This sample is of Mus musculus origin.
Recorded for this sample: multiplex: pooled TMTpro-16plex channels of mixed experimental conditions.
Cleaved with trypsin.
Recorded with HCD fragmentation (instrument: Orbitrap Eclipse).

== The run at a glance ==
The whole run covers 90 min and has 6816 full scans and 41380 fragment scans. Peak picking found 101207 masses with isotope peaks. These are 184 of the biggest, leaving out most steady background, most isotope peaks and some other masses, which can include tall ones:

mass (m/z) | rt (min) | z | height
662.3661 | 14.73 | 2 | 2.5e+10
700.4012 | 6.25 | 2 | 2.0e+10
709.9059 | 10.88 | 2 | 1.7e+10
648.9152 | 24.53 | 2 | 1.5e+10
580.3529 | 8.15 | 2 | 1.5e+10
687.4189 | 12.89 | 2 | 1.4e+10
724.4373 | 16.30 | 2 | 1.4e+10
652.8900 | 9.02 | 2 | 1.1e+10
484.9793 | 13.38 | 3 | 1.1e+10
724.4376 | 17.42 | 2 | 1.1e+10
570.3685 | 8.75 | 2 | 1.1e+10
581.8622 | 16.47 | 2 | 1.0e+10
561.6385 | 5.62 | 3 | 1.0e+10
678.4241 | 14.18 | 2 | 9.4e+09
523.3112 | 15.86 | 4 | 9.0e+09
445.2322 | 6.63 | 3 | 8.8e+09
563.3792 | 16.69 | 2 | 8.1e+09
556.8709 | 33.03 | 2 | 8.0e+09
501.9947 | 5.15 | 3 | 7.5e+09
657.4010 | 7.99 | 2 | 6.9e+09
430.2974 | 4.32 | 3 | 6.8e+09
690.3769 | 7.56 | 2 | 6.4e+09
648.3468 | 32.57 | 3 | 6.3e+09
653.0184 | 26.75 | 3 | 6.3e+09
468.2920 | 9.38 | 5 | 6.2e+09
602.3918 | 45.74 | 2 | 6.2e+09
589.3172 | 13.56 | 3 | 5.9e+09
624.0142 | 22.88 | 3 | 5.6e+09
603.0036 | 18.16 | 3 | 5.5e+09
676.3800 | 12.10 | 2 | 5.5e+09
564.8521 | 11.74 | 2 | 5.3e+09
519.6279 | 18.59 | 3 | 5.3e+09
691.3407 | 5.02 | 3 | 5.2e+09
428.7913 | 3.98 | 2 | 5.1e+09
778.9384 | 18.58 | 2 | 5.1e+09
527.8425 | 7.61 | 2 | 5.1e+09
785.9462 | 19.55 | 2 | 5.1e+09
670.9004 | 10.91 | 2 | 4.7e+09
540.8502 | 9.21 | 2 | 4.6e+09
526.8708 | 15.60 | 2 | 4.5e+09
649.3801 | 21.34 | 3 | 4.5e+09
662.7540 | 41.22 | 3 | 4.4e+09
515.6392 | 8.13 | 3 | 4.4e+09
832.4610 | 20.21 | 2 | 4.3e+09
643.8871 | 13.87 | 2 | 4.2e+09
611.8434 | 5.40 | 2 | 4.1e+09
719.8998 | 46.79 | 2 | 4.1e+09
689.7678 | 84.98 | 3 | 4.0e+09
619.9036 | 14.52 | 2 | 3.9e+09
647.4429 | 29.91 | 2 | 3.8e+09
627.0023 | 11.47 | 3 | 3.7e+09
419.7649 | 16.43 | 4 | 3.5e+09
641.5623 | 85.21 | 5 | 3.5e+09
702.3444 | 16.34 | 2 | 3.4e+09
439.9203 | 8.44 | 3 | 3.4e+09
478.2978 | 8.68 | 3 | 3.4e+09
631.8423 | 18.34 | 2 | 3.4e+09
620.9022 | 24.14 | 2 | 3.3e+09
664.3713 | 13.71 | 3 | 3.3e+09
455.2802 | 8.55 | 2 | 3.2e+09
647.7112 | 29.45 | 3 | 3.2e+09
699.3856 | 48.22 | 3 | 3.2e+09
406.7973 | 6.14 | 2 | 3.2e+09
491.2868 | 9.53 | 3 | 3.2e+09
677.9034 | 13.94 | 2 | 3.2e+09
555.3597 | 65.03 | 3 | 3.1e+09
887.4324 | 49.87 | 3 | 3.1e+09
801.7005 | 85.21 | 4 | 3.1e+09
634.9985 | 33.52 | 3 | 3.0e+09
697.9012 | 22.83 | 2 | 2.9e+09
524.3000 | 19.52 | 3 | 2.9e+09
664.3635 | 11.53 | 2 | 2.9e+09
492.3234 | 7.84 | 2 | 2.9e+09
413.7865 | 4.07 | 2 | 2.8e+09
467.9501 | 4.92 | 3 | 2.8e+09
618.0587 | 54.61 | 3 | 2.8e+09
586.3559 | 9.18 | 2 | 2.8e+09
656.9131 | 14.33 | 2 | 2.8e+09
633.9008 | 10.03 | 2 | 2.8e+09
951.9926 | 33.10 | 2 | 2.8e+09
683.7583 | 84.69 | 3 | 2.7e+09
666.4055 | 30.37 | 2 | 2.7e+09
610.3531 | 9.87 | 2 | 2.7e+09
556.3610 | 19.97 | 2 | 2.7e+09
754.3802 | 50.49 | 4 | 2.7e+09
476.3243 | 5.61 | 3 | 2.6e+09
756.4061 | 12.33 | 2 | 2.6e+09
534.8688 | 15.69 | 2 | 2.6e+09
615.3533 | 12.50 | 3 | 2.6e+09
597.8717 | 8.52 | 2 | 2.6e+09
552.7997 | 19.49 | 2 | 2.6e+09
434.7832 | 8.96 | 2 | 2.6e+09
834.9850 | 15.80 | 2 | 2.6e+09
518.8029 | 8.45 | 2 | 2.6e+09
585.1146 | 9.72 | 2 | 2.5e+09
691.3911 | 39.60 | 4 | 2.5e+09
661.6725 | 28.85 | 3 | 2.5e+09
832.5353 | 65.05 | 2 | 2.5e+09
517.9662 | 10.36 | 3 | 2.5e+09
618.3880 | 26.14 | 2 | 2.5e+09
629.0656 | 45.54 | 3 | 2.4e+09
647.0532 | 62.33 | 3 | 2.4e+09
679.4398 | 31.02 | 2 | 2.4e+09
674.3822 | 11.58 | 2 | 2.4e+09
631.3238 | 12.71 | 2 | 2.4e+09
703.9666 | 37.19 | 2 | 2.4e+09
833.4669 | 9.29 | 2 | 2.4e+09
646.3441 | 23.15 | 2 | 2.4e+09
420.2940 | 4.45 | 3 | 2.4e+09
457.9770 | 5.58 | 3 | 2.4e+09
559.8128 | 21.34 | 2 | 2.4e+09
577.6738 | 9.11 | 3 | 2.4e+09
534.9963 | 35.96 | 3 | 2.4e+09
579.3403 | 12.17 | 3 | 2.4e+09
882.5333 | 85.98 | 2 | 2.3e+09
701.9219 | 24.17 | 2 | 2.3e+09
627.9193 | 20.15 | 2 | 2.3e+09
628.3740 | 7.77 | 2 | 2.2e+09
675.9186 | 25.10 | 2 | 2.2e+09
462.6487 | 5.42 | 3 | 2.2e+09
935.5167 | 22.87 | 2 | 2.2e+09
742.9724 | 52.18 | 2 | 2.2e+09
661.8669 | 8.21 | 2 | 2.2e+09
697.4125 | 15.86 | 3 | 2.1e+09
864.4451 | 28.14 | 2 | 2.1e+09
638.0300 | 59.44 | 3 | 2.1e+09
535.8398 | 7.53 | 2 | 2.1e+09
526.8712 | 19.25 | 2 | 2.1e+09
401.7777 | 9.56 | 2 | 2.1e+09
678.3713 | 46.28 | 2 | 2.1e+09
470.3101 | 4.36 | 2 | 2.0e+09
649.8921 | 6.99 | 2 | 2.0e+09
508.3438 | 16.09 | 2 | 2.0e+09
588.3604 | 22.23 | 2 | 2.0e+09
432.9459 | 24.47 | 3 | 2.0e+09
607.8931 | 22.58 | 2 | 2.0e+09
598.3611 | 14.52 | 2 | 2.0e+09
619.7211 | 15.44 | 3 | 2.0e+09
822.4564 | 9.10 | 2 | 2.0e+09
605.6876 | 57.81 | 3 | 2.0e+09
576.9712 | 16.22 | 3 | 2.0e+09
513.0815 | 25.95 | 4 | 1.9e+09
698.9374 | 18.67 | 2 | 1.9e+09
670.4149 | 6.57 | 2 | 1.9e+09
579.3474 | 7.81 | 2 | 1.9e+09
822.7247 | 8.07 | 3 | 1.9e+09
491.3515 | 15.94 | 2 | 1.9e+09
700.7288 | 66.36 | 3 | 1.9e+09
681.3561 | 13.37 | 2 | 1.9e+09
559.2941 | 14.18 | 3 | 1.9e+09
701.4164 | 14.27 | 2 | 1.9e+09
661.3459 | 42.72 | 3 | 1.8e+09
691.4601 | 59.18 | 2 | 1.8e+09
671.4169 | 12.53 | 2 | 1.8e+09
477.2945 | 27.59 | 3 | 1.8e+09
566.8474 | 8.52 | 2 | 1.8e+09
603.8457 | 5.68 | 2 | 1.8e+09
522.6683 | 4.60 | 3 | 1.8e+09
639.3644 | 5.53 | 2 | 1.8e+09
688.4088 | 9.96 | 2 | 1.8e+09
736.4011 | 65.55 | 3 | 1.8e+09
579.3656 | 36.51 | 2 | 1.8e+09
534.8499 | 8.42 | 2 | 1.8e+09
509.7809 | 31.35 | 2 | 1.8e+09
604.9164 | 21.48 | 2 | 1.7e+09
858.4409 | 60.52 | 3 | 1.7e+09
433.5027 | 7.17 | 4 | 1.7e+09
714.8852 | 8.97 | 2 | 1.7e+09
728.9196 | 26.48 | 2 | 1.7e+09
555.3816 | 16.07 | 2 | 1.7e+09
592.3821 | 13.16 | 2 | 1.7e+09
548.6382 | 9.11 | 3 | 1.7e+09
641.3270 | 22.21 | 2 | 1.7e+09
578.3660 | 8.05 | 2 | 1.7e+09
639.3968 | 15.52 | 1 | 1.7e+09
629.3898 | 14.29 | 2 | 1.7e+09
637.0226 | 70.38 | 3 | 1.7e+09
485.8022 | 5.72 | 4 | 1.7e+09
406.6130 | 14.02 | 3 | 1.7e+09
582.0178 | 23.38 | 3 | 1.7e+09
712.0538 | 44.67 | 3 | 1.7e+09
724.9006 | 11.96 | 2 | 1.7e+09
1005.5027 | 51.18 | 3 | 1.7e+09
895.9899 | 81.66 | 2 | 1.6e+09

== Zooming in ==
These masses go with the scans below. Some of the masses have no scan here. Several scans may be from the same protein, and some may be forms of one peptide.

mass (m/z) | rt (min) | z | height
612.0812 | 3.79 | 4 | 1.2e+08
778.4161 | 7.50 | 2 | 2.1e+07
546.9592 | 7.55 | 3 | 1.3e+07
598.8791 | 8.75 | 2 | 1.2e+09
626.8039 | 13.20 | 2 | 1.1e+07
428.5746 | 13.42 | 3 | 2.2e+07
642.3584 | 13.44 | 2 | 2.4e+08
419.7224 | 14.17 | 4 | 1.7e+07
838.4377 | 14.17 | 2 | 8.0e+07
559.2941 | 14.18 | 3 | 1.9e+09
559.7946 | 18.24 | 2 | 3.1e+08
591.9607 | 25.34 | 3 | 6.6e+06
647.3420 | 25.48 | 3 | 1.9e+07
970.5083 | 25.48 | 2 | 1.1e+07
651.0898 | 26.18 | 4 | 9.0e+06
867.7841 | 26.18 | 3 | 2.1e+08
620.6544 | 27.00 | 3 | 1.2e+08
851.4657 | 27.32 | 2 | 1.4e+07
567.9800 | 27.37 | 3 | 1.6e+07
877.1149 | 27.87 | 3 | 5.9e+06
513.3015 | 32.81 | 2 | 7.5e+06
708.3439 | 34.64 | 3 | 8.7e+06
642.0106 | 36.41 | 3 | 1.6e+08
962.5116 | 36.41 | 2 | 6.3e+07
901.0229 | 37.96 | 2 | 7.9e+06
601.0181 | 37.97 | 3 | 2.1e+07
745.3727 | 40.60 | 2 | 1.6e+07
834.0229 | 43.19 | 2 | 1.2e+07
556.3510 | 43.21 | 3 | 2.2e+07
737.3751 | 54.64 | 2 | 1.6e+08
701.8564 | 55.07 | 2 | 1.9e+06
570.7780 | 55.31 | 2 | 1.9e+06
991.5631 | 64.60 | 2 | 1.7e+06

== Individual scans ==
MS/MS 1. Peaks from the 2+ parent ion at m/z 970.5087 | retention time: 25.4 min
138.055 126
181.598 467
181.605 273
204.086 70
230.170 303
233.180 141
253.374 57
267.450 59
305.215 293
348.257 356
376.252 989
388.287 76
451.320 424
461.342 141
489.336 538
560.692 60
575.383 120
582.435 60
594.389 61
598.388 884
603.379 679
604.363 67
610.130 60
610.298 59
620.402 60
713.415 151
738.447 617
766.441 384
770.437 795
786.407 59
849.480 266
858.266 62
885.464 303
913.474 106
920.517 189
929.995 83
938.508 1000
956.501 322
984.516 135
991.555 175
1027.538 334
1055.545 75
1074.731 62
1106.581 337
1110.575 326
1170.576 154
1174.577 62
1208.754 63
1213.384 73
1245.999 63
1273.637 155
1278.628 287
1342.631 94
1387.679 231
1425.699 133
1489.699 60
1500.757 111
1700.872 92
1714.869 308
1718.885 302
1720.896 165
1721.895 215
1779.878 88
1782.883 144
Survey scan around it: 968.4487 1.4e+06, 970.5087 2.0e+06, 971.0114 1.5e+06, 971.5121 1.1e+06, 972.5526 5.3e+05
Candidate sequences:
1. [+304.2071]-AINYM[+15.9949]AADGDFK[+304.2071] (0.99)
Source protein: Galectin-1 (Lgals1, P16045)
Ions assigned:
* 305.215 = tag ion
* 348.257 = a1
* 376.252 = b1
* 451.320 = y1
* 461.342 = a2
* 489.336 = b2
* 575.383 = a3
* 598.388 = y2
* 603.379 = b3
* 713.415 = y3
* 738.447 = a4
* 766.441 = b4
* 770.437 = y4
* 849.480 = b5-CH4SO
* 885.464 = y5
* 913.474 = b5
* 920.517 = b6-CH4SO
* 938.508 = prec-CH4SO++
* 956.501 = y6
* 984.516 = b6
* 991.555 = b7-CH4SO
* 1027.538 = y7
* 1055.545 = b7
* 1106.581 = b8-CH4SO
* 1110.575 = y8-CH4SO
* 1170.576 = b8
* 1174.577 = y8
* 1273.637 = y9-CH4SO
* 1278.628 = b10-CH4SO
* 1342.631 = b10
* 1387.679 = y10-CH4SO
* 1425.699 = b11-CH4SO
* 1489.699 = b11
* 1500.757 = y11-CH4SO

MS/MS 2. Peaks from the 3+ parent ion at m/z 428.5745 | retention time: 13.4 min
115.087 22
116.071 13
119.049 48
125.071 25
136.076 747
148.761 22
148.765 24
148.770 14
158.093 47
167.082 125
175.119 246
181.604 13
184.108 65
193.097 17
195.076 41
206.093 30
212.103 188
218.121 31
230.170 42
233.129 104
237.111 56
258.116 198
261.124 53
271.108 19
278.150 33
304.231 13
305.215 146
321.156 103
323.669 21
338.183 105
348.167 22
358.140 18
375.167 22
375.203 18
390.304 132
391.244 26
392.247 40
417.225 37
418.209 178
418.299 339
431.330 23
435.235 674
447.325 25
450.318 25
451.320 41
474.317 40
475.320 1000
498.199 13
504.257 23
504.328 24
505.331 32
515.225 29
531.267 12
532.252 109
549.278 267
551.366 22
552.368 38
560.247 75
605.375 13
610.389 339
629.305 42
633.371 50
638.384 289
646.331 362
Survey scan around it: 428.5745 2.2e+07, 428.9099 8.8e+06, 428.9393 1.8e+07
Candidate sequences:
1. [+304.2071]-LGYPNPYR (0.99)
Source protein: Ferrochelatase, mitochondrial (Fech, P22315)
Ions assigned:
* 136.076 = Imm-Y
* 158.093 = y1-NH3
* 175.119 = y1
* 184.108 = PN-CO internal
* 212.103 = PN internal
* 218.121 = y3++
* 233.129 = YP-CO internal
* 261.124 = YP internal
* 305.215 = tag ion
* 321.156 = y2-NH3
* 323.669 = y5++
* 338.183 = y2
* 375.167 = YPN internal
* 390.304 = a1
* 417.225 = y3-H2O
* 418.209 = y3-NH3
* 418.299 = b1
* 435.235 = y3
* 447.325 = a2
* 475.320 = b2
* 531.267 = y4-H2O
* 532.252 = y4-NH3
* 549.278 = y4
* 610.389 = a3
* 629.305 = y5-NH3
* 638.384 = b3
* 646.331 = y5

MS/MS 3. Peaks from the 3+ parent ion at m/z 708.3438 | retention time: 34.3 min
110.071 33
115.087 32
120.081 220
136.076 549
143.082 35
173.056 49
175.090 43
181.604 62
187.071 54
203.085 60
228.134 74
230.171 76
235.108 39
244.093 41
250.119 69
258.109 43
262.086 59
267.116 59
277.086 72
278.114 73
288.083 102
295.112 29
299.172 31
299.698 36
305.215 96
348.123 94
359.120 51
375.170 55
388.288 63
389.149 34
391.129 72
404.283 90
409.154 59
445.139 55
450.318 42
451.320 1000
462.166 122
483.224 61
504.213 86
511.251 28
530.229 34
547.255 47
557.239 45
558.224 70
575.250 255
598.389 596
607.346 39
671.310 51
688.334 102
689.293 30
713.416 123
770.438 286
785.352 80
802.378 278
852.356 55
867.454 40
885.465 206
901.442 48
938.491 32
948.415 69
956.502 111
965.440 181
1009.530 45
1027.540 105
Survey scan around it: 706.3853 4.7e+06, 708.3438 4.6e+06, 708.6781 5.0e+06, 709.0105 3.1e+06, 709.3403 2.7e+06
Relative to scan 1, this peptide measures about 183.01 Da heavier. Shared peaks include scan 1's y1, y2, y3, y4, y5, y6 and y7.
Candidate sequences:
1. LNM[+15.9949]EAINYMAADGDFK[+304.2071] (0.99)
Source protein: Galectin-1 (Lgals1, P16045)
Ions assigned:
* 115.087 = AA-CO internal
* 120.081 = Imm-F
* 136.076 = Imm-Y
* 143.082 = AA internal
* 173.056 = DG internal
* 175.090 = MA-CO internal
* 187.071 = AD internal
* 203.085 = MA internal
* 228.134 = b2
* 244.093 = ADG internal
* 250.119 = NY-CO internal
* 258.109 = AAD internal
* 262.086 = NM[+15.9949] internal
* 267.116 = YM-CO internal
* 277.086 = M[+15.9949]E internal
* 278.114 = NY internal
* 288.083 = DGD internal
* 295.112 = YM internal
* 299.172 = AIN internal
* 299.698 = y2++
* 305.215 = tag ion
* 348.123 = M[+15.9949]EA internal
* 359.120 = ADGD internal
* 375.170 = b3
* 389.149 = MAAD internal
* 391.129 = NM[+15.9949]E internal
* 409.154 = NYM internal
* 451.320 = y1
* 462.166 = NM[+15.9949]EA internal
* 504.213 = b4
* 511.251 = b5-CH4SO
* 547.255 = a5
* 557.239 = b5-H2O
* 558.224 = b5-NH3
* 575.250 = b5
* 598.389 = y2
* 671.310 = b6-NH3
* 688.334 = b6
* 713.416 = y3
* 770.438 = y4
* 785.352 = b7-NH3
* 802.378 = b7
* 867.454 = y5-H2O
* 885.465 = y5
* 901.442 = b8-CH4SO
* 938.491 = y6-H2O
* 948.415 = b8-NH3
* 956.502 = y6
* 965.440 = b8
* 1009.530 = y7-H2O
* 1027.540 = y7

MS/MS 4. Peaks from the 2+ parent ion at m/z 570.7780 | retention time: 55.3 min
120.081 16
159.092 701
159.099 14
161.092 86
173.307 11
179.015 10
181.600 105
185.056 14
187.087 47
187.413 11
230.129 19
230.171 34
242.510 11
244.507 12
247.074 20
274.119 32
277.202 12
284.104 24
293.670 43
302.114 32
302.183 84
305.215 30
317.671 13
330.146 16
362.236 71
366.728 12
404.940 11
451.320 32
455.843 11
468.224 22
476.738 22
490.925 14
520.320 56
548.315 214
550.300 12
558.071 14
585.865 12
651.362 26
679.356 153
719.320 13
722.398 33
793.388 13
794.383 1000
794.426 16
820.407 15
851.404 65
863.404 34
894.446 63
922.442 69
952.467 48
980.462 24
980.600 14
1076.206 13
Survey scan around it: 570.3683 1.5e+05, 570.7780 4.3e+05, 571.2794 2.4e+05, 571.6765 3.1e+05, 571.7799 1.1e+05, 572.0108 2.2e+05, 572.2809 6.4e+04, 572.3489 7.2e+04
Candidate sequences:
1. [+304.2071]-GWMDWAA (0.90)
Source protein: Protein NDRG1 (Ndrg1, Q62433) (or a close relative)
Ions assigned:
* 159.092 = Imm-W
* 161.092 = y2
* 247.074 = MD internal
* 274.119 = DW-CO internal
* 302.114 = DW internal
* 305.215 = tag ion
* 362.236 = b1
* 520.320 = a2
* 548.315 = b2
* 651.362 = a3
* 679.356 = b3
* 794.383 = b4
* 952.467 = a5
* 980.462 = b5

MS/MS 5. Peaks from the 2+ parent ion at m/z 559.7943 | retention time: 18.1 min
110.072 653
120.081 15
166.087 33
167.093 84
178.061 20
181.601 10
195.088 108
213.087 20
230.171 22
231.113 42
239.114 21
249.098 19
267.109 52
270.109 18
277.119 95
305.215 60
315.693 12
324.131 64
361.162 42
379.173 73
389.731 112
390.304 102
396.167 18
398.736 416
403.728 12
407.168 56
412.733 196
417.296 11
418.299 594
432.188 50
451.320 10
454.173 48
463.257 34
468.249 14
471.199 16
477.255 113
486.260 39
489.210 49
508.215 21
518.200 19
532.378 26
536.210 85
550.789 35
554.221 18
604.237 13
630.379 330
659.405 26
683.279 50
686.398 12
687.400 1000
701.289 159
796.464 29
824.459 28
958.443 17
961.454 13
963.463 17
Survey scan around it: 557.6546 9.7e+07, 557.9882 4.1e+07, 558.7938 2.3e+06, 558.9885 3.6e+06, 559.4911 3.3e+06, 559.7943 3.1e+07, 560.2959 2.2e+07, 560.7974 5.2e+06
Candidate sequences:
1. [+304.2071]-LPDGHEF (0.99)
Source protein: Galectin-1 (Lgals1, P16045)
Ions assigned:
* 110.072 = Imm-H
* 120.081 = Imm-F
* 166.087 = y1
* 167.093 = GH-CO internal
* 195.088 = GH internal
* 213.087 = PD internal
* 239.114 = HE-CO internal
* 249.098 = HE-H2O internal
* 267.109 = HE internal
* 270.109 = PDG internal
* 277.119 = y2-H2O
* 305.215 = tag ion
* 324.131 = GHE internal
* 390.304 = a1
* 403.728 = b5-H2O++
* 407.168 = PDGH internal
* 412.733 = b5++
* 418.299 = b1
* 432.188 = y3
* 468.249 = b6-H2O++
* 471.199 = y4-H2O
* 477.255 = b6++
* 489.210 = y4
* 536.210 = PDGHE internal
* 550.789 = prec-H2O++
* 604.237 = y5
* 630.379 = b3
* 659.405 = a4
* 683.279 = y6-H2O
* 687.400 = b4
* 701.289 = y6
* 796.464 = a5
* 824.459 = b5

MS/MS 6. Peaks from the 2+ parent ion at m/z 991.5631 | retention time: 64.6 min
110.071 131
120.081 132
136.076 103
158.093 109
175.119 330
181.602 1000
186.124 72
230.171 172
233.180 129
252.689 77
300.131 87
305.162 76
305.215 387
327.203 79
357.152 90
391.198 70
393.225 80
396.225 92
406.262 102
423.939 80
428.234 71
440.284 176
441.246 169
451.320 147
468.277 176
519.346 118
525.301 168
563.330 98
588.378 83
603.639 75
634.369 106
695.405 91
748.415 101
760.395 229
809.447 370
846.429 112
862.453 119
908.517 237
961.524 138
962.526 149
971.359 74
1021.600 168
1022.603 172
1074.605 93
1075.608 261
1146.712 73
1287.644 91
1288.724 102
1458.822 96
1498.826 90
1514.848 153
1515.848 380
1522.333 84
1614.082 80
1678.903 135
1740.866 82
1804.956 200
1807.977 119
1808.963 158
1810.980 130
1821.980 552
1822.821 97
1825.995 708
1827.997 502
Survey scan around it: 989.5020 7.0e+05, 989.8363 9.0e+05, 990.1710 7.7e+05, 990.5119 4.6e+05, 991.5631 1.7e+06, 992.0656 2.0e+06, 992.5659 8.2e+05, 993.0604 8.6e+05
Candidate sequences:
1. [+304.2071]-YGGLNVLVNNAGIAFR (0.99)
Source protein: Carbonyl reductase [NADPH] 3 (Cbr3, Q8K354)
Ions assigned:
* 120.081 = Imm-F
* 136.076 = Imm-Y
* 158.093 = y1-NH3
* 175.119 = y1
* 300.131 = NNA internal
* 305.162 = y2-NH3
* 305.215 = tag ion
* 327.203 = LNV internal
* 357.152 = NNAG internal
* 393.225 = y3
* 440.284 = a1
* 441.246 = LVNN internal
* 468.277 = b1
* 525.301 = b2
* 563.330 = y5
* 634.369 = y6
* 695.405 = b4
* 748.415 = y7
* 809.447 = b5
* 862.453 = y8
* 908.517 = b6
* 961.524 = y9
* 962.526 = y9 isotope
* 1021.600 = b7
* 1022.603 = b7 isotope
* 1074.605 = y10
* 1514.848 = y15

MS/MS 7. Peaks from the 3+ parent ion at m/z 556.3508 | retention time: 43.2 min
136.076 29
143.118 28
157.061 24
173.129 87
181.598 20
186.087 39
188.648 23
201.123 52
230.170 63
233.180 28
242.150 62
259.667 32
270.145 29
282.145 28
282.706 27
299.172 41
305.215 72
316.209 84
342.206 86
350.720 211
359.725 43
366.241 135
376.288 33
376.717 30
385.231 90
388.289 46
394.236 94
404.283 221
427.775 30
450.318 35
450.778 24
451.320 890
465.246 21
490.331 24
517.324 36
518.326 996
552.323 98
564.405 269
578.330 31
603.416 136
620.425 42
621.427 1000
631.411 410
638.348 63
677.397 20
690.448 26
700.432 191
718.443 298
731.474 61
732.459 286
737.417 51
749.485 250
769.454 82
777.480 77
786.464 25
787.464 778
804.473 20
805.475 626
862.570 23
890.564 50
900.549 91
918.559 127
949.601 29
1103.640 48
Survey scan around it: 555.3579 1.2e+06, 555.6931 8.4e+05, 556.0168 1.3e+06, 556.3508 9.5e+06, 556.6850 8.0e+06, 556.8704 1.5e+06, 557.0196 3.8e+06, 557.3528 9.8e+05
Candidate sequences:
1. [+304.2071]-VNISSLQGLK[+304.2071] (0.99)
Source protein: Carbonyl reductase [NADPH] 3 (Cbr3, Q8K354)
Ions assigned:
* 173.129 = IS-CO internal
* 186.087 = QG internal
* 201.123 = IS internal
* 242.150 = LQ internal
* 282.706 = y2++
* 299.172 = LQG internal
* 305.215 = tag ion
* 376.288 = a1
* 404.283 = b1
* 451.320 = y1
* 490.331 = a2
* 518.326 = b2
* 564.405 = y2
* 603.416 = a3
* 621.427 = y3
* 631.411 = b3
* 690.448 = a4
* 700.432 = b4-H2O
* 718.443 = b4
* 731.474 = y4-H2O
* 732.459 = y4-NH3
* 749.485 = y4
* 777.480 = a5
* 787.464 = b5-H2O
* 805.475 = b5
* 862.570 = y5
* 890.564 = a6
* 900.549 = b6-H2O
* 918.559 = b6
* 949.601 = y6
* 1103.640 = b8

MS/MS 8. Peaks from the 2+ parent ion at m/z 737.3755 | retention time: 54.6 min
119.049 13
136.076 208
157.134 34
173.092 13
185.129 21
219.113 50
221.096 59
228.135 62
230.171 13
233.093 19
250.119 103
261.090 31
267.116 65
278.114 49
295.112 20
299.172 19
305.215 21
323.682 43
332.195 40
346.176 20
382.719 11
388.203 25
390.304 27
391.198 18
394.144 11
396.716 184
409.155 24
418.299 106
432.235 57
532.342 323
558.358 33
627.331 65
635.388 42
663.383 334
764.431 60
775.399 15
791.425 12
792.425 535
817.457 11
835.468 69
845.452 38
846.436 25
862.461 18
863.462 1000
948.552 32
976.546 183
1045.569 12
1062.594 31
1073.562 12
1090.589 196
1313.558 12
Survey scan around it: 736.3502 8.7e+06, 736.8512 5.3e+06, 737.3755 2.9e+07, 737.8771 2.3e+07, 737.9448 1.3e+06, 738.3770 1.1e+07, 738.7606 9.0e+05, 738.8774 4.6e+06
Candidate sequences:
1. [+304.2071]-LNMEAINYMA (0.99)
Source protein: Galectin-1 (Lgals1, P16045)
Ions assigned:
* 136.076 = Imm-Y
* 157.134 = AI-CO internal
* 185.129 = AI internal
* 221.096 = y2
* 228.135 = IN internal
* 250.119 = NY-CO internal
* 261.090 = ME internal
* 267.116 = YM-CO internal
* 278.114 = NY internal
* 295.112 = YM internal
* 299.172 = AIN internal
* 305.215 = tag ion
* 390.304 = a1
* 391.198 = INY internal
* 409.155 = NYM internal
* 418.299 = b1
* 532.342 = b2
* 635.388 = a3
* 663.383 = b3
* 764.431 = a4
* 775.399 = b4-NH3
* 792.425 = b4
* 835.468 = a5
* 845.452 = b5-H2O
* 846.436 = b5-NH3
* 863.462 = b5
* 948.552 = a6
* 976.546 = b6
* 1062.594 = a7
* 1073.562 = b7-NH3
* 1090.589 = b7

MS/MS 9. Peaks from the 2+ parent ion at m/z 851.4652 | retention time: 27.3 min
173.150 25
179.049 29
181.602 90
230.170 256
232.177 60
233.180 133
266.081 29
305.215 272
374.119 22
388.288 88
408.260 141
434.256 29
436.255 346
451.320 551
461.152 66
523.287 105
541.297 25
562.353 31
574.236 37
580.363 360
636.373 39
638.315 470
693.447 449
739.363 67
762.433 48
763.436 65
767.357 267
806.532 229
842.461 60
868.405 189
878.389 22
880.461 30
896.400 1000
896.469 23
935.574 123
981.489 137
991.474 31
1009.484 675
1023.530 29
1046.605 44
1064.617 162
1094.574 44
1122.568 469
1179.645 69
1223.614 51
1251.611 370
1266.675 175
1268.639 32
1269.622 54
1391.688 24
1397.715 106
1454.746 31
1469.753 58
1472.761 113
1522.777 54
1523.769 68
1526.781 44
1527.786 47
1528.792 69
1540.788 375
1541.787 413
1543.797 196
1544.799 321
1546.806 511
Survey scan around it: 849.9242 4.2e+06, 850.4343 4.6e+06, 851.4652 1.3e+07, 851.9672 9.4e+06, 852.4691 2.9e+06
Candidate sequences:
1. [+304.2071]-MSDEEILEK[+304.2071] (0.99)
Source protein: Serine/threonine-protein kinase PAK 1 (Pak1, O88643)
Ions assigned:
* 305.215 = tag ion
* 374.119 = DEE internal
* 408.260 = a1
* 436.255 = b1
* 451.320 = y1
* 461.152 = SDEE internal
* 523.287 = b2
* 562.353 = y2-H2O
* 580.363 = y2
* 638.315 = b3
* 693.447 = y3
* 739.363 = a4
* 767.357 = b4
* 806.532 = y4
* 842.461 = prec-H2O++
* 868.405 = a5
* 878.389 = b5-H2O
* 896.400 = b5
* 935.574 = y5
* 981.489 = a6
* 991.474 = b6-H2O
* 1009.484 = b6
* 1046.605 = y6-H2O
* 1064.617 = y6
* 1094.574 = a7
* 1122.568 = b7
* 1179.645 = y7
* 1223.614 = a8
* 1251.611 = b8
* 1266.675 = y8

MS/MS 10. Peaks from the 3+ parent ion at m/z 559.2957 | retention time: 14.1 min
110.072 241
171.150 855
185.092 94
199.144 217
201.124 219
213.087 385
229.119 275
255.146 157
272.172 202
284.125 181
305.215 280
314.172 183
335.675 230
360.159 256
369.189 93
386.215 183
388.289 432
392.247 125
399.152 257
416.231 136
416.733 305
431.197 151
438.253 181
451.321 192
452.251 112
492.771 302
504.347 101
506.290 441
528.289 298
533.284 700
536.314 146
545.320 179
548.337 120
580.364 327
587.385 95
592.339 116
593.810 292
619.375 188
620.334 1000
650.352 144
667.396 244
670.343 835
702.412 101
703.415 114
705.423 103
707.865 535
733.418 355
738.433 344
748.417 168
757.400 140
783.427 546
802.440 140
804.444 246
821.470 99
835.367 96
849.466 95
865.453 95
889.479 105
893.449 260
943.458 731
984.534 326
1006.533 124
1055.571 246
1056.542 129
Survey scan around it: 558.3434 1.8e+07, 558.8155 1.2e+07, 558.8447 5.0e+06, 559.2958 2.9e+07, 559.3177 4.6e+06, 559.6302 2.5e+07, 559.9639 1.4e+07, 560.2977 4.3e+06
Candidate sequences:
1. [+304.2071]-SNNLC[+57.0215]LHFNPR (0.99)
Source protein: Galectin-1 (Lgals1, P16045)
Ions assigned:
* 110.072 = Imm-H
* 255.146 = y2-NH3
* 272.172 = y2
* 305.215 = tag ion
* 335.675 = y5++
* 369.189 = y3-NH3
* 386.215 = y3
* 392.247 = b1
* 506.290 = b2
* 533.284 = y4
* 592.339 = a3
* 620.334 = b3
* 670.343 = y5
* 705.423 = a4
* 733.418 = b4
* 783.427 = y6
* 865.453 = a5
* 893.449 = b5
* 943.458 = y7
* 1006.533 = b6
* 1056.542 = y8

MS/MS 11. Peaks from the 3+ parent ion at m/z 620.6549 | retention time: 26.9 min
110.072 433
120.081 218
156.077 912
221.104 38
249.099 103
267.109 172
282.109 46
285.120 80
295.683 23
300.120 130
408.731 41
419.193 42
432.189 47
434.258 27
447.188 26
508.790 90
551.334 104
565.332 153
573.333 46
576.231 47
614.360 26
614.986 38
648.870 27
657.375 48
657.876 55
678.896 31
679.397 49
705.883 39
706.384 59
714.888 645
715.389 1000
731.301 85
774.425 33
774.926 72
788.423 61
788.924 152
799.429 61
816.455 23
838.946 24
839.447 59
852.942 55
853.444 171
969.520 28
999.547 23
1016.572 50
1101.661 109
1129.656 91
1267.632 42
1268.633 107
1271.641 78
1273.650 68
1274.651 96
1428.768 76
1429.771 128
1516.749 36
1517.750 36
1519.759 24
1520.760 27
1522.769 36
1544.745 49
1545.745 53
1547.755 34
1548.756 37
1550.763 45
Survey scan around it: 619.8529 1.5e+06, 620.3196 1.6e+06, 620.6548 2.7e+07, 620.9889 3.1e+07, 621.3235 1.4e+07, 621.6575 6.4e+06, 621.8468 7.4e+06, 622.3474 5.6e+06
Candidate sequences:
1. [+304.2071]-ERPEISLPSDFEH (0.99)
Source protein: Serine/threonine-protein kinase PAK 1 (Pak1, O88643) (or a close relative)
Ions assigned:
* 110.072 = Imm-H
* 120.081 = Imm-F
* 156.077 = y1
* 267.109 = y2-H2O
* 282.109 = PSD-H2O internal
* 285.120 = y2
* 295.683 = b2++
* 300.120 = PSD internal
* 408.731 = b4++
* 432.189 = y3
* 434.258 = b1
* 447.188 = PSDF internal
* 508.790 = b6++
* 565.332 = b7++
* 573.333 = b2-NH3
* 576.231 = PSDFE internal
* 657.375 = b9++
* 657.876 = b9++ isotope
* 705.883 = b10-H2O++
* 706.384 = b10-H2O++ isotope
* 714.888 = b10++
* 715.389 = b10++ isotope
* 731.301 = y6
* 788.423 = b11++
* 799.429 = b4-NH3
* 816.455 = b4
* 852.942 = b12++
* 999.547 = b6-NH3
* 1016.572 = b6
* 1101.661 = a7
* 1129.656 = b7
* 1428.768 = b10
* 1429.771 = b10 isotope

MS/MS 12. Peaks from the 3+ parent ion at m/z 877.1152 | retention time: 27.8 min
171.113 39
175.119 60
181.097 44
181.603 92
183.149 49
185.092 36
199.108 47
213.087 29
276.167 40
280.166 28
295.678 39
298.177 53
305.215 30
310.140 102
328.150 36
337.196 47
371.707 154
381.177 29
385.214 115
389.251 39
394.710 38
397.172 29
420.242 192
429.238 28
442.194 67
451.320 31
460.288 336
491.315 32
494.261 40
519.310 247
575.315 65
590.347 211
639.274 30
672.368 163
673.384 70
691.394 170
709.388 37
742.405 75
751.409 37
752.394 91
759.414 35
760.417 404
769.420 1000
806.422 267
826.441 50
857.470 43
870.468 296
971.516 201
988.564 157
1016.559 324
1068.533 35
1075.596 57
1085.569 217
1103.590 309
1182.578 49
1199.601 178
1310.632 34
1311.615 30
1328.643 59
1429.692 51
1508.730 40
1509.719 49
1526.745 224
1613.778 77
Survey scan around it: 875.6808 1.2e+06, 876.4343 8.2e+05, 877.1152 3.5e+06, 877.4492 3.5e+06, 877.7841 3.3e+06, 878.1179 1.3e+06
Candidate sequences:
1. [+304.2071]-DVATS[+27.9949]PISPTENNTTPPDALTR (0.45)
2. [+304.2071]-DVATSPIS[+27.9949]PTENNTTPPDALTR (0.40)
3. anything else (0.15)
Source protein: Serine/threonine-protein kinase PAK 1 (Pak1, O88643), if the peptide is right
Ions assigned for the first candidate:
* 171.113 = VA internal
* 175.119 = y1
* 181.097 = PT-H2O internal
* 185.092 = SP internal
* 199.108 = PT internal
* 213.087 = S[+27.9949]P internal
* 276.167 = y2
* 280.166 = PIS-H2O internal
* 298.177 = PIS internal
* 305.215 = tag ion
* 310.140 = PPD internal
* 328.150 = PTE internal
* 381.177 = PPDA internal
* 385.214 = y7++
* 389.251 = y3
* 420.242 = b1
* 442.194 = PTEN internal
* 460.288 = y4
* 491.315 = a2
* 494.261 = PPDAL internal
* 519.310 = b2
* 575.315 = y5
* 590.347 = b3
* 672.368 = y6
* 673.384 = b4-H2O
* 691.394 = b4
* 751.409 = y7-H2O
* 752.394 = y7-NH3
* 769.420 = y7
* 806.422 = b5
* 870.468 = y8
* 971.516 = y9
* 988.564 = a7
* 1016.559 = b7
* 1068.533 = y10-NH3
* 1075.596 = a8
* 1085.569 = y10
* 1103.590 = b8
* 1182.578 = y11-NH3
* 1199.601 = y11
* 1310.632 = y12-H2O
* 1311.615 = y12-NH3
* 1328.643 = y12
* 1429.692 = y13
* 1508.730 = y14-H2O
* 1509.719 = y14-NH3
* 1526.745 = y14
* 1613.778 = y15

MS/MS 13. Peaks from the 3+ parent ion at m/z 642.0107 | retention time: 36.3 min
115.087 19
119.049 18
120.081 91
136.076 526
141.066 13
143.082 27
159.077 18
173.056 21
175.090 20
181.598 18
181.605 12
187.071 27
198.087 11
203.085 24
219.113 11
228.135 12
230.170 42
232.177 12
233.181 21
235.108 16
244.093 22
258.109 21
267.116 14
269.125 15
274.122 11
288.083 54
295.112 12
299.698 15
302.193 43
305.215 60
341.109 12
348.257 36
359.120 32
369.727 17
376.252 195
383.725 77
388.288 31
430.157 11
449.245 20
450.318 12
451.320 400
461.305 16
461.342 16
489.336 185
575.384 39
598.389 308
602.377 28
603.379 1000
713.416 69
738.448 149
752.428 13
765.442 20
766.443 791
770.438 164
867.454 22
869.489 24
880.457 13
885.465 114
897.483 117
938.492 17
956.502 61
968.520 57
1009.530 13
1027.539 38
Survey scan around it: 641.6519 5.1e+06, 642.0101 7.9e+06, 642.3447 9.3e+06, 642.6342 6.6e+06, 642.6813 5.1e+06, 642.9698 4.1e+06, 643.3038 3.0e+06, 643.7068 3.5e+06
Compared with scan 1, this peptide measures about 15.99 Da lighter. The peaks in common include scan 1's b4, y1, y2, y3, y4, y5, y6 and y7. Moved by the same mass: scan 1's b5 to 897.483, b6 to 968.520.
Candidate sequences:
1. [+304.2071]-AINYMAADGDFK[+304.2071] (0.99)
Source protein: Galectin-1 (Lgals1, P16045)
Ions assigned:
* 115.087 = AA-CO internal
* 120.081 = Imm-F
* 136.076 = Imm-Y
* 143.082 = AA internal
* 159.077 = AD-CO internal
* 173.056 = DG internal
* 175.090 = MA-CO internal
* 187.071 = AD internal
* 203.085 = MA internal
* 228.135 = IN internal
* 244.093 = ADG internal
* 258.109 = AAD internal
* 267.116 = YM-CO internal
* 274.122 = MAA internal
* 288.083 = DGD internal
* 295.112 = YM internal
* 299.698 = y2++
* 305.215 = tag ion
* 348.257 = a1
* 359.120 = ADGD internal
* 376.252 = b1
* 451.320 = y1
* 461.342 = a2
* 489.336 = b2
* 575.384 = a3
* 598.389 = y2
* 603.379 = b3
* 713.416 = y3
* 738.448 = a4
* 752.428 = y4-H2O
* 766.443 = b4
* 770.438 = y4
* 867.454 = y5-H2O
* 869.489 = a5
* 880.457 = b5-NH3
* 885.465 = y5
* 897.483 = b5
* 938.492 = y6-H2O
* 956.502 = y6
* 968.520 = b6
* 1009.530 = y7-H2O
* 1027.539 = y7

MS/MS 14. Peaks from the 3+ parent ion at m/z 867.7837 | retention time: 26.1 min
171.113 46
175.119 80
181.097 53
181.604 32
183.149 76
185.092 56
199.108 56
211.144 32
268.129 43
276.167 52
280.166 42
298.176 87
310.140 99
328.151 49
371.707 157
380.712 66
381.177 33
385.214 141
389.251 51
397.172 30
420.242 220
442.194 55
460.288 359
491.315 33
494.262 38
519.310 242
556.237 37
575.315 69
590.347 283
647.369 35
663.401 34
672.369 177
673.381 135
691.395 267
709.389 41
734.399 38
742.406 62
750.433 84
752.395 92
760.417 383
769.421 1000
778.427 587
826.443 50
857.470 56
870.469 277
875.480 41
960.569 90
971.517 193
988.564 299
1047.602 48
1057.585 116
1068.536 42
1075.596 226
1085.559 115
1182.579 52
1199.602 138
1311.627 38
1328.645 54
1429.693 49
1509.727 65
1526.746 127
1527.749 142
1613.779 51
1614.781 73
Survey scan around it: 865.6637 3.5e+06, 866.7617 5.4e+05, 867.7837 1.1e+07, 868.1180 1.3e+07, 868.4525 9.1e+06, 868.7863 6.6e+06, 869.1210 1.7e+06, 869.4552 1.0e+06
Candidate sequences:
1. [+304.2071]-DVATSPISPTENNTTPPDALTR (0.99)
Source protein: Serine/threonine-protein kinase PAK 1 (Pak1, O88643)
Ions assigned:
* 171.113 = VA internal
* 175.119 = y1
* 181.097 = PT-H2O internal
* 183.149 = PI-CO internal
* 185.092 = SP internal
* 199.108 = PT internal
* 211.144 = PI internal
* 276.167 = y2
* 280.166 = SPI-H2O internal
* 298.176 = SPI internal
* 310.140 = PPD internal
* 328.151 = PTE internal
* 381.177 = PPDA internal
* 385.214 = y7++
* 389.251 = y3
* 420.242 = b1
* 442.194 = PTEN internal
* 460.288 = y4
* 491.315 = a2
* 494.262 = PPDAL internal
* 519.310 = b2
* 556.237 = PTENN internal
* 575.315 = y5
* 590.347 = b3
* 663.401 = a4
* 672.369 = y6
* 673.381 = b4-H2O
* 691.395 = b4
* 750.433 = a5
* 752.395 = y7-NH3
* 760.417 = b5-H2O
* 769.421 = y7
* 778.427 = b5
* 857.470 = b6-H2O
* 870.469 = y8
* 875.480 = b6
* 960.569 = a7
* 971.517 = y9
* 988.564 = b7
* 1047.602 = a8
* 1057.585 = b8-H2O
* 1068.536 = y10-NH3
* 1075.596 = b8
* 1085.559 = y10
* 1182.579 = y11-NH3
* 1199.602 = y11
* 1311.627 = y12-NH3
* 1328.645 = y12
* 1429.693 = y13
* 1509.727 = y14-NH3
* 1526.746 = y14
* 1527.749 = y14 isotope
* 1613.779 = y15
* 1614.781 = y15 isotope

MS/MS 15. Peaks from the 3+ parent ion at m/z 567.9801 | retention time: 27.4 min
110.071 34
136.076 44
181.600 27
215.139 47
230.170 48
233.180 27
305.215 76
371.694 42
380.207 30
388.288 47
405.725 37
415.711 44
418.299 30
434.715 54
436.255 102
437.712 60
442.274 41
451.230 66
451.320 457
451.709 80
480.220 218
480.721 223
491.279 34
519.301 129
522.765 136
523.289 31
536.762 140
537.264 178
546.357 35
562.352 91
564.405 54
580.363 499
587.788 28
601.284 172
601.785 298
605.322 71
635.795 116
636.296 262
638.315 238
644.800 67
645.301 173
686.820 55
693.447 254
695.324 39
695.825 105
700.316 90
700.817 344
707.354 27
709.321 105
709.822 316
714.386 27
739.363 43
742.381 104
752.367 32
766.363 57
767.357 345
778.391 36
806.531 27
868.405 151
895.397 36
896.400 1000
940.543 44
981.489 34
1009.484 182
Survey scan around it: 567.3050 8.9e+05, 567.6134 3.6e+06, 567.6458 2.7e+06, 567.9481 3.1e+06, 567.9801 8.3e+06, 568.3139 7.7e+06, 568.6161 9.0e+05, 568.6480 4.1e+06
Same neutral mass as scan 9, at another charge and at about the same time. Recurring here: that scan's b3, b4, b5, b6, y1, y2, y3 and y4.
Candidate sequences:
1. [+304.2071]-MSDEEILEK[+304.2071] (0.99)
Source protein: Serine/threonine-protein kinase PAK 1 (Pak1, O88643)
Ions assigned:
* 305.215 = tag ion
* 436.255 = b1
* 451.320 = y1
* 523.289 = b2
* 562.352 = y2-H2O
* 580.363 = y2
* 638.315 = b3
* 693.447 = y3
* 739.363 = a4
* 767.357 = b4
* 806.531 = y4
* 868.405 = a5
* 896.400 = b5
* 981.489 = a6
* 1009.484 = b6

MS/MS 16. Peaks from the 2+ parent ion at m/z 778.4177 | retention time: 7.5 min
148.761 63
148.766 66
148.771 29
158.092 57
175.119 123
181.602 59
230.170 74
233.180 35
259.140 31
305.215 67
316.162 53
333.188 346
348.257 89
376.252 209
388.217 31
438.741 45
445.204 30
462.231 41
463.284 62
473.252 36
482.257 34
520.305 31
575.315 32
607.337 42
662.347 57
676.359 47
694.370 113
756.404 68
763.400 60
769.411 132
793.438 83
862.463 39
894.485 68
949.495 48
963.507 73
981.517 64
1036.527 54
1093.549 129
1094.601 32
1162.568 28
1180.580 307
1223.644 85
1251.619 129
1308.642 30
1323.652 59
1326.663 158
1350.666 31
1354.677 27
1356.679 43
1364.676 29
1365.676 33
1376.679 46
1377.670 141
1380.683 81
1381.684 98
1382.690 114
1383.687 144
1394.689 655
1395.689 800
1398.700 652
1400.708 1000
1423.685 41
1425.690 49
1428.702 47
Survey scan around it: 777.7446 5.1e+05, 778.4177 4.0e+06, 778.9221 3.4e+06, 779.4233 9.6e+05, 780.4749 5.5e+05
Candidate sequences:
1. [+304.2071]-ASGSSVTSLEGTR (0.99)
Source protein: Protein NDRG1 (Ndrg1, Q62433)
Ions assigned:
* 158.092 = y1-NH3
* 175.119 = y1
* 259.140 = y2-NH3
* 305.215 = tag ion
* 316.162 = y3-NH3
* 333.188 = y3
* 348.257 = a1
* 376.252 = b1
* 445.204 = y4-NH3
* 462.231 = y4
* 463.284 = b2
* 520.305 = b3
* 575.315 = y5
* 607.337 = b4
* 662.347 = y6
* 676.359 = b5-H2O
* 694.370 = b5
* 763.400 = y7
* 769.411 = prec-H2O++
* 793.438 = b6
* 862.463 = y8
* 894.485 = b7
* 949.495 = y9
* 963.507 = b8-H2O
* 981.517 = b8
* 1036.527 = y10
* 1093.549 = y11
* 1094.601 = b9
* 1162.568 = y12-H2O
* 1180.580 = y12
* 1223.644 = b10

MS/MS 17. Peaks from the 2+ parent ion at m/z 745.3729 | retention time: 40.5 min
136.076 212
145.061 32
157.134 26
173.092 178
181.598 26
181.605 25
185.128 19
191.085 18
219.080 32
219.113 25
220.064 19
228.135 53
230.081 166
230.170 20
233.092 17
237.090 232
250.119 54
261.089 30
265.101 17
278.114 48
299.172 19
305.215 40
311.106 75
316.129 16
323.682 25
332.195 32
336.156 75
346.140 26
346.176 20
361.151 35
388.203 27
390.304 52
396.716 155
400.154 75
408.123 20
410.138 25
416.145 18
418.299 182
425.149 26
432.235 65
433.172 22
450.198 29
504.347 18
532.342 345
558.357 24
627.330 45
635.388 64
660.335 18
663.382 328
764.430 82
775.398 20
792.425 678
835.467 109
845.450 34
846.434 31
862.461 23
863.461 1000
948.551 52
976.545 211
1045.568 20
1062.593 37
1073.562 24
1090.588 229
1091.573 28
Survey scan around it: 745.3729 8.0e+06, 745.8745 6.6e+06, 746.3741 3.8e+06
Relative to scan 8, this peptide measures about 15.99 Da heavier. The peaks in common include that scan's b1, b2, b3, b4, b5, b6 and b7. Shifted by that mass: that scan's y2 to 237.090.
Candidate sequences:
1. [+304.2071]-LNMEAINYM[+15.9949]A (0.99)
Source protein: Galectin-1 (Lgals1, P16045)
Ions assigned:
* 136.076 = Imm-Y
* 157.134 = AI-CO internal
* 173.092 = y2-CH4SO
* 185.128 = AI internal
* 219.080 = y2-H2O
* 228.135 = IN internal
* 237.090 = y2
* 250.119 = NY-CO internal
* 261.089 = ME internal
* 278.114 = NY internal
* 299.172 = AIN internal
* 305.215 = tag ion
* 311.106 = YM[+15.9949] internal
* 336.156 = y3-CH4SO
* 390.304 = a1
* 400.154 = y3
* 418.299 = b1
* 425.149 = NYM[+15.9949] internal
* 450.198 = y4-CH4SO
* 504.347 = a2
* 532.342 = b2
* 635.388 = a3
* 663.382 = b3
* 764.430 = a4
* 775.398 = b4-NH3
* 792.425 = b4
* 835.467 = a5
* 845.450 = b5-H2O
* 846.434 = b5-NH3
* 863.461 = b5
* 948.551 = a6
* 976.545 = b6
* 1062.593 = a7
* 1073.562 = b7-NH3
* 1090.588 = b7

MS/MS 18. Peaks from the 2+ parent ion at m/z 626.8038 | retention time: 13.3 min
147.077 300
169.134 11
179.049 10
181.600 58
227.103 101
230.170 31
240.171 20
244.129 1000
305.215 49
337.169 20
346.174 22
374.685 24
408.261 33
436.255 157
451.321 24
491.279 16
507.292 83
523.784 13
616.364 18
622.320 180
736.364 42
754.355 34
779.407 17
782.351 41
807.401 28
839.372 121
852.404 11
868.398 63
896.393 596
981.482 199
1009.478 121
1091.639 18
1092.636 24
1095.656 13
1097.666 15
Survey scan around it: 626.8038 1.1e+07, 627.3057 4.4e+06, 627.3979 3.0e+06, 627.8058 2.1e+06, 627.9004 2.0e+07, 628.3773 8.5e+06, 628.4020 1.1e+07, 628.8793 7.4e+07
Candidate sequences:
1. [+304.2071]-MADC[+57.0215]GGLPQ (0.99)
Source protein: Protein NDRG1 (Ndrg1, Q62433) (or a close relative)
Ions assigned:
* 147.077 = y1
* 227.103 = y2-NH3
* 244.129 = y2
* 305.215 = tag ion
* 408.261 = a1
* 436.255 = b1
* 507.292 = b2
* 622.320 = b3
* 754.355 = a4
* 782.351 = b4
* 839.372 = b5
* 868.398 = a6
* 896.393 = b6
* 981.482 = a7
* 1009.478 = b7

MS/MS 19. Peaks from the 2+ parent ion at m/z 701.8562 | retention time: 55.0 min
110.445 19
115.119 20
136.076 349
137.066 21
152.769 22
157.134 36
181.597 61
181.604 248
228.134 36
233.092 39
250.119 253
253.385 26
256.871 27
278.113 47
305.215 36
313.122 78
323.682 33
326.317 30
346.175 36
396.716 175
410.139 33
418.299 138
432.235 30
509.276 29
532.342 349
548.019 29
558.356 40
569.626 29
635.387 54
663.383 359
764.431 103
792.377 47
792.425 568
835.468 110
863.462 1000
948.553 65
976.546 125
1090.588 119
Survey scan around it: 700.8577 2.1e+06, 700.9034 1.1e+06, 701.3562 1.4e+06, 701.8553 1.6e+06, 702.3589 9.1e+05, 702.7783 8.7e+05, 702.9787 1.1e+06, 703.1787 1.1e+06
Relative to scan 8, the neutral mass is about 71.04 Da lighter. Recurring here: scan 8's b1, b2, b3, b4, b5, b6 and b7.
Candidate sequences:
1. [+304.2071]-LNMEAINYM (0.99)
Source protein: Galectin-1 (Lgals1, P16045)
Ions assigned:
* 136.076 = Imm-Y
* 228.134 = IN internal
* 250.119 = NY-CO internal
* 278.113 = NY internal
* 305.215 = tag ion
* 313.122 = y2
* 410.139 = y3-NH3
* 418.299 = b1
* 532.342 = b2
* 635.387 = a3
* 663.383 = b3
* 764.431 = a4
* 792.425 = b4
* 835.468 = a5
* 863.462 = b5
* 948.553 = a6
* 976.546 = b6
* 1090.588 = b7

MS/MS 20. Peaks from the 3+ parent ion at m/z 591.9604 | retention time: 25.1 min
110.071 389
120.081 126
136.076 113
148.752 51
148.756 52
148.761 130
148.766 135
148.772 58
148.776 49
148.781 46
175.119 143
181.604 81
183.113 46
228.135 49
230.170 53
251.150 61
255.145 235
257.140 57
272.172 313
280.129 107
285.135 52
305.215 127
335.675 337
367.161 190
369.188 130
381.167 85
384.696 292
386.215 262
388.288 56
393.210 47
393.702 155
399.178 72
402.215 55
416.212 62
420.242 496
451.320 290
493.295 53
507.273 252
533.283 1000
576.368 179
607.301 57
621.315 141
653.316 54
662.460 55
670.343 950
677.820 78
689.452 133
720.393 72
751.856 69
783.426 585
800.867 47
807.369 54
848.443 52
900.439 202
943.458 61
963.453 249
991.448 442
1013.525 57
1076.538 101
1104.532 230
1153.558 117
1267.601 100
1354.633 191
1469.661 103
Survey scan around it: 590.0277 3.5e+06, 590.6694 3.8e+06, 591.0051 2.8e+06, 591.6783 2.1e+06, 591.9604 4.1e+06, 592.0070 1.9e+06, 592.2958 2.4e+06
Relative to scan 10, this peptide measures about 97.99 Da heavier. The peaks in common include scan 10's y2, y3, y4, y5, y5++, y6 and y7. Moved by the same mass: scan 10's b5 to 991.448 (b6 here), b6 to 1104.532 (b7 here).
Candidate sequences:
1. [+304.2071]-DSNN[-17.0265]LC[+57.0215]LHFNPR (0.70)
2. anything else (0.30)
Source protein: Galectin-1 (Lgals1, P16045), if the peptide is right
Ions assigned:
* 110.071 = Imm-H
* 120.081 = Imm-F
* 175.119 = y1
* 251.150 = LH internal
* 255.145 = y2-NH3
* 257.140 = HF-CO internal
* 272.172 = y2
* 285.135 = HF internal
* 305.215 = tag ion
* 335.675 = y5++
* 369.188 = y3-NH3
* 386.215 = y3
* 399.178 = HFN internal
* 420.242 = b1
* 507.273 = b2
* 533.283 = y4
* 621.315 = b3
* 653.316 = y5-NH3
* 670.343 = y5
* 677.820 = y11++
* 751.856 = b10++
* 783.426 = y6
* 943.458 = y7
* 963.453 = a6
* 991.448 = b6
* 1076.538 = a7
* 1104.532 = b7
* 1153.558 = y9
* 1267.601 = y10
* 1354.633 = y11

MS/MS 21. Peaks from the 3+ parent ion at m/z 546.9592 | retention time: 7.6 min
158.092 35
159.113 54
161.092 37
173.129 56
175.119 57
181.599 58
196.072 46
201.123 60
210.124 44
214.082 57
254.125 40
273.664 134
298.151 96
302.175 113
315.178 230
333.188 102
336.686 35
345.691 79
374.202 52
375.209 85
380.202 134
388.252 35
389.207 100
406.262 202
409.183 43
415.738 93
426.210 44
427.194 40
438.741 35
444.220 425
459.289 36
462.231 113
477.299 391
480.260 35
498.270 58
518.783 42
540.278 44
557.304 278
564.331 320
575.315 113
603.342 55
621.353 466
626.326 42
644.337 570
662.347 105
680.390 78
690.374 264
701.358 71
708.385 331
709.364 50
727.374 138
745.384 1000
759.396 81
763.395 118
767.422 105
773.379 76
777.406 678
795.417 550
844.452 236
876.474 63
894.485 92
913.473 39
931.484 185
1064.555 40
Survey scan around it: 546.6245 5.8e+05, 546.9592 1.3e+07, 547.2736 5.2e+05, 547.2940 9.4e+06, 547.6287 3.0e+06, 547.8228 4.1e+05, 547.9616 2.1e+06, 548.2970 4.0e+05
Candidate sequences:
1. [+304.2071]-TASGSSVTSLEGT[-18.0106]R (0.75)
2. [+304.2071]-TASGSSVTSLE[-18.0106]GTR (0.15)
Source protein: Protein NDRG1 (Ndrg1, Q62433)
Ions assigned for the first candidate:
* 158.092 = y3++
* 173.129 = VT-CO internal
* 175.119 = y1
* 201.123 = VT internal
* 298.151 = y3-NH3
* 315.178 = y3
* 406.262 = b1
* 426.210 = y4-H2O
* 427.194 = y4-NH3
* 444.220 = y4
* 459.289 = b2-H2O
* 477.299 = b2
* 540.278 = y5-NH3
* 557.304 = y5
* 564.331 = b3
* 603.342 = b4-H2O
* 621.353 = b4
* 626.326 = y6-H2O
* 644.337 = y6
* 680.390 = a5
* 690.374 = b5-H2O
* 708.385 = b5
* 727.374 = y7-H2O
* 745.384 = y7
* 767.422 = a6
* 777.406 = b6-H2O
* 795.417 = b6
* 844.452 = y8
* 876.474 = b7-H2O
* 894.485 = b7
* 913.473 = y9-H2O
* 931.484 = y9
* 1064.555 = b9-H2O

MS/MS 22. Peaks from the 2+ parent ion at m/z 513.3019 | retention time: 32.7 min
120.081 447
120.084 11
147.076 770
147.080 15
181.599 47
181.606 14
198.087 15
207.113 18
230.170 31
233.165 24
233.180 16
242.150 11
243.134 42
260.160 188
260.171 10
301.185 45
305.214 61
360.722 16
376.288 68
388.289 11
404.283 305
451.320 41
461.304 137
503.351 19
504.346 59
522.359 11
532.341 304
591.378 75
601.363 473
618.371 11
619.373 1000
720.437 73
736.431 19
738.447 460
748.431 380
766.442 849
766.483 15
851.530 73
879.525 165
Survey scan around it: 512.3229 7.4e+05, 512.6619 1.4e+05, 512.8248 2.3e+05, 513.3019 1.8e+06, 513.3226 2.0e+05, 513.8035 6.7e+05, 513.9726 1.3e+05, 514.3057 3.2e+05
Candidate sequences: unknown

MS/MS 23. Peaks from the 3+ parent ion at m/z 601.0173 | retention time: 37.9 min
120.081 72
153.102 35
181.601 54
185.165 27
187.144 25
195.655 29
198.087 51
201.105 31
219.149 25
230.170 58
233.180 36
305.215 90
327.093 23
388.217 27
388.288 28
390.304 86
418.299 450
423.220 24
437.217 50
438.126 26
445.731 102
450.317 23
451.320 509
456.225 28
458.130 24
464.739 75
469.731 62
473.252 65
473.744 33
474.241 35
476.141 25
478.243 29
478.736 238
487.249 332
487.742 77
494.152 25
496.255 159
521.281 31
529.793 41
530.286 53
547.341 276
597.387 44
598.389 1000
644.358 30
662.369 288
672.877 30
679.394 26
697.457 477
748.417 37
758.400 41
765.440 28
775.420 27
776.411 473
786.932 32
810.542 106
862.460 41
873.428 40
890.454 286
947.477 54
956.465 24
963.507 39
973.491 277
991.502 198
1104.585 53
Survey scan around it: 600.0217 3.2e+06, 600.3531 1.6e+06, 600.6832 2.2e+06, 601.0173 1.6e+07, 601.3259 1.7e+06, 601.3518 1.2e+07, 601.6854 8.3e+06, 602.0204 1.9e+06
Candidate sequences:
1. [+304.2071]-LEPMDTIFVK[+304.2071] (0.90)
2. [+304.2071]-LEPMDTIVFK[+304.2071] (0.05)
Source protein: Rho GTPase-activating protein 21 (Arhgap21, Q6DFV3) (or a close relative)
Ions assigned for the first candidate:
* 120.081 = Imm-F
* 305.215 = tag ion
* 390.304 = a1
* 418.299 = b1
* 451.320 = y1
* 547.341 = b2
* 697.457 = y3
* 810.542 = y4
* 890.454 = b5
* 973.491 = b6-H2O
* 991.502 = b6
* 1104.585 = b7

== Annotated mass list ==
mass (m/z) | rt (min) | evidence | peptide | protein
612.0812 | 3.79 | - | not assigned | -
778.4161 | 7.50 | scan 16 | [+304.2071]-ASGSSVTSLEGTR | Ndrg1
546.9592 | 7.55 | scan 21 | [+304.2071]-TASGSSVTSLEGT[-18.0106]R (site uncertain) | Ndrg1
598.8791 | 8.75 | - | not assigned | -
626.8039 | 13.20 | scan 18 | [+304.2071]-MADC[+57.0215]GGLPQ | Ndrg1 (or a close relative)
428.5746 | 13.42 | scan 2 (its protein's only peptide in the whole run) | [+304.2071]-LGYPNPYR | Fech (rests on one peptide)
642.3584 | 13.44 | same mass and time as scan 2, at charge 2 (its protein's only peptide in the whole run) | [+304.2071]-LGYPNPYR | Fech (rests on one peptide)
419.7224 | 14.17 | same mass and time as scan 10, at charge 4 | [+304.2071]-SNNLC[+57.0215]LHFNPR | Lgals1
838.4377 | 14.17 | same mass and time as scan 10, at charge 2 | [+304.2071]-SNNLC[+57.0215]LHFNPR | Lgals1
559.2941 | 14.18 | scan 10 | [+304.2071]-SNNLC[+57.0215]LHFNPR | Lgals1
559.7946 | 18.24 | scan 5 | [+304.2071]-LPDGHEF | Lgals1
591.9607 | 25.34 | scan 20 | [+304.2071]-DSNN[-17.0265]LC[+57.0215]LHFNPR (uncertain) | Lgals1, if the peptide is right
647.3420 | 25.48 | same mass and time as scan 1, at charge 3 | [+304.2071]-AINYM[+15.9949]AADGDFK[+304.2071] | Lgals1
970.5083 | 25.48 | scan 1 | [+304.2071]-AINYM[+15.9949]AADGDFK[+304.2071] | Lgals1
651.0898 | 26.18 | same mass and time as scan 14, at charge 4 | [+304.2071]-DVATSPISPTENNTTPPDALTR | Pak1
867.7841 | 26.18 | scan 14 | [+304.2071]-DVATSPISPTENNTTPPDALTR | Pak1
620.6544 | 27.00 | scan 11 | [+304.2071]-ERPEISLPSDFEH | Pak1 (or a close relative)
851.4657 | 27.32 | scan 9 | [+304.2071]-MSDEEILEK[+304.2071] | Pak1
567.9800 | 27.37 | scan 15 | [+304.2071]-MSDEEILEK[+304.2071] | Pak1
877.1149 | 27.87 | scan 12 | [+304.2071]-DVATS[+27.9949]PISPTENNTTPPDALTR (only a guess) | Pak1, if the peptide is right
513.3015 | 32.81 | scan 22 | not assigned | -
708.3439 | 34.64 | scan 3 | LNM[+15.9949]EAINYMAADGDFK[+304.2071] | Lgals1
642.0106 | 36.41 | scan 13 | [+304.2071]-AINYMAADGDFK[+304.2071] | Lgals1
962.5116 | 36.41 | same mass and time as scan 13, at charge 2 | [+304.2071]-AINYMAADGDFK[+304.2071] | Lgals1
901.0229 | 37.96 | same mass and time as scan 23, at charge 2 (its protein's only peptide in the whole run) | [+304.2071]-LEPMDTIFVK[+304.2071] | Arhgap21 (or a close relative) (rests on one peptide)
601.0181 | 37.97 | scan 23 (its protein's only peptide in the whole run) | [+304.2071]-LEPMDTIFVK[+304.2071] | Arhgap21 (or a close relative) (rests on one peptide)
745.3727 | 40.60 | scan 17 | [+304.2071]-LNMEAINYM[+15.9949]A | Lgals1
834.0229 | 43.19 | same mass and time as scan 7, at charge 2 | [+304.2071]-VNISSLQGLK[+304.2071] | Cbr3
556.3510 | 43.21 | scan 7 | [+304.2071]-VNISSLQGLK[+304.2071] | Cbr3
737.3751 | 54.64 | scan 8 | [+304.2071]-LNMEAINYMA | Lgals1
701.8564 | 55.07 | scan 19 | [+304.2071]-LNMEAINYM | Lgals1
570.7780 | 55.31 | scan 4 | [+304.2071]-GWMDWAA | Ndrg1 (or a close relative)
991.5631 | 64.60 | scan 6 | [+304.2071]-YGGLNVLVNNAGIAFR | Cbr3

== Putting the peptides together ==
- Scans 1, 3, 5, 8, 10, 13, 17 and 19: 6 peptides of Galectin-1 (Lgals1, P16045). These scans cover residues 39-49, 101-107 and 113-128 of its 135 residues. Scan 20 may belong here too.
- Scans 4, 16, 18 and 21: 4 peptides of Protein NDRG1 (Ndrg1, Q62433). These scans cover residues 171-177, 286-294 and 328-341 of its 394 residues. 2 of the peptides could also come from a close relative.
- Scans 6 and 7: 2 peptides of Carbonyl reductase [NADPH] 3 (Cbr3, Q8K354). These scans cover residues 81-96 and 136-145 of its 277 residues.
- Scans 9, 11, 14 and 15: 3 peptides of Serine/threonine-protein kinase PAK 1 (Pak1, O88643). These scans cover residues 71-83, 216-237 and 248-256 of its 545 residues. 1 of the peptides could also come from a close relative. Scan 12 may belong here too.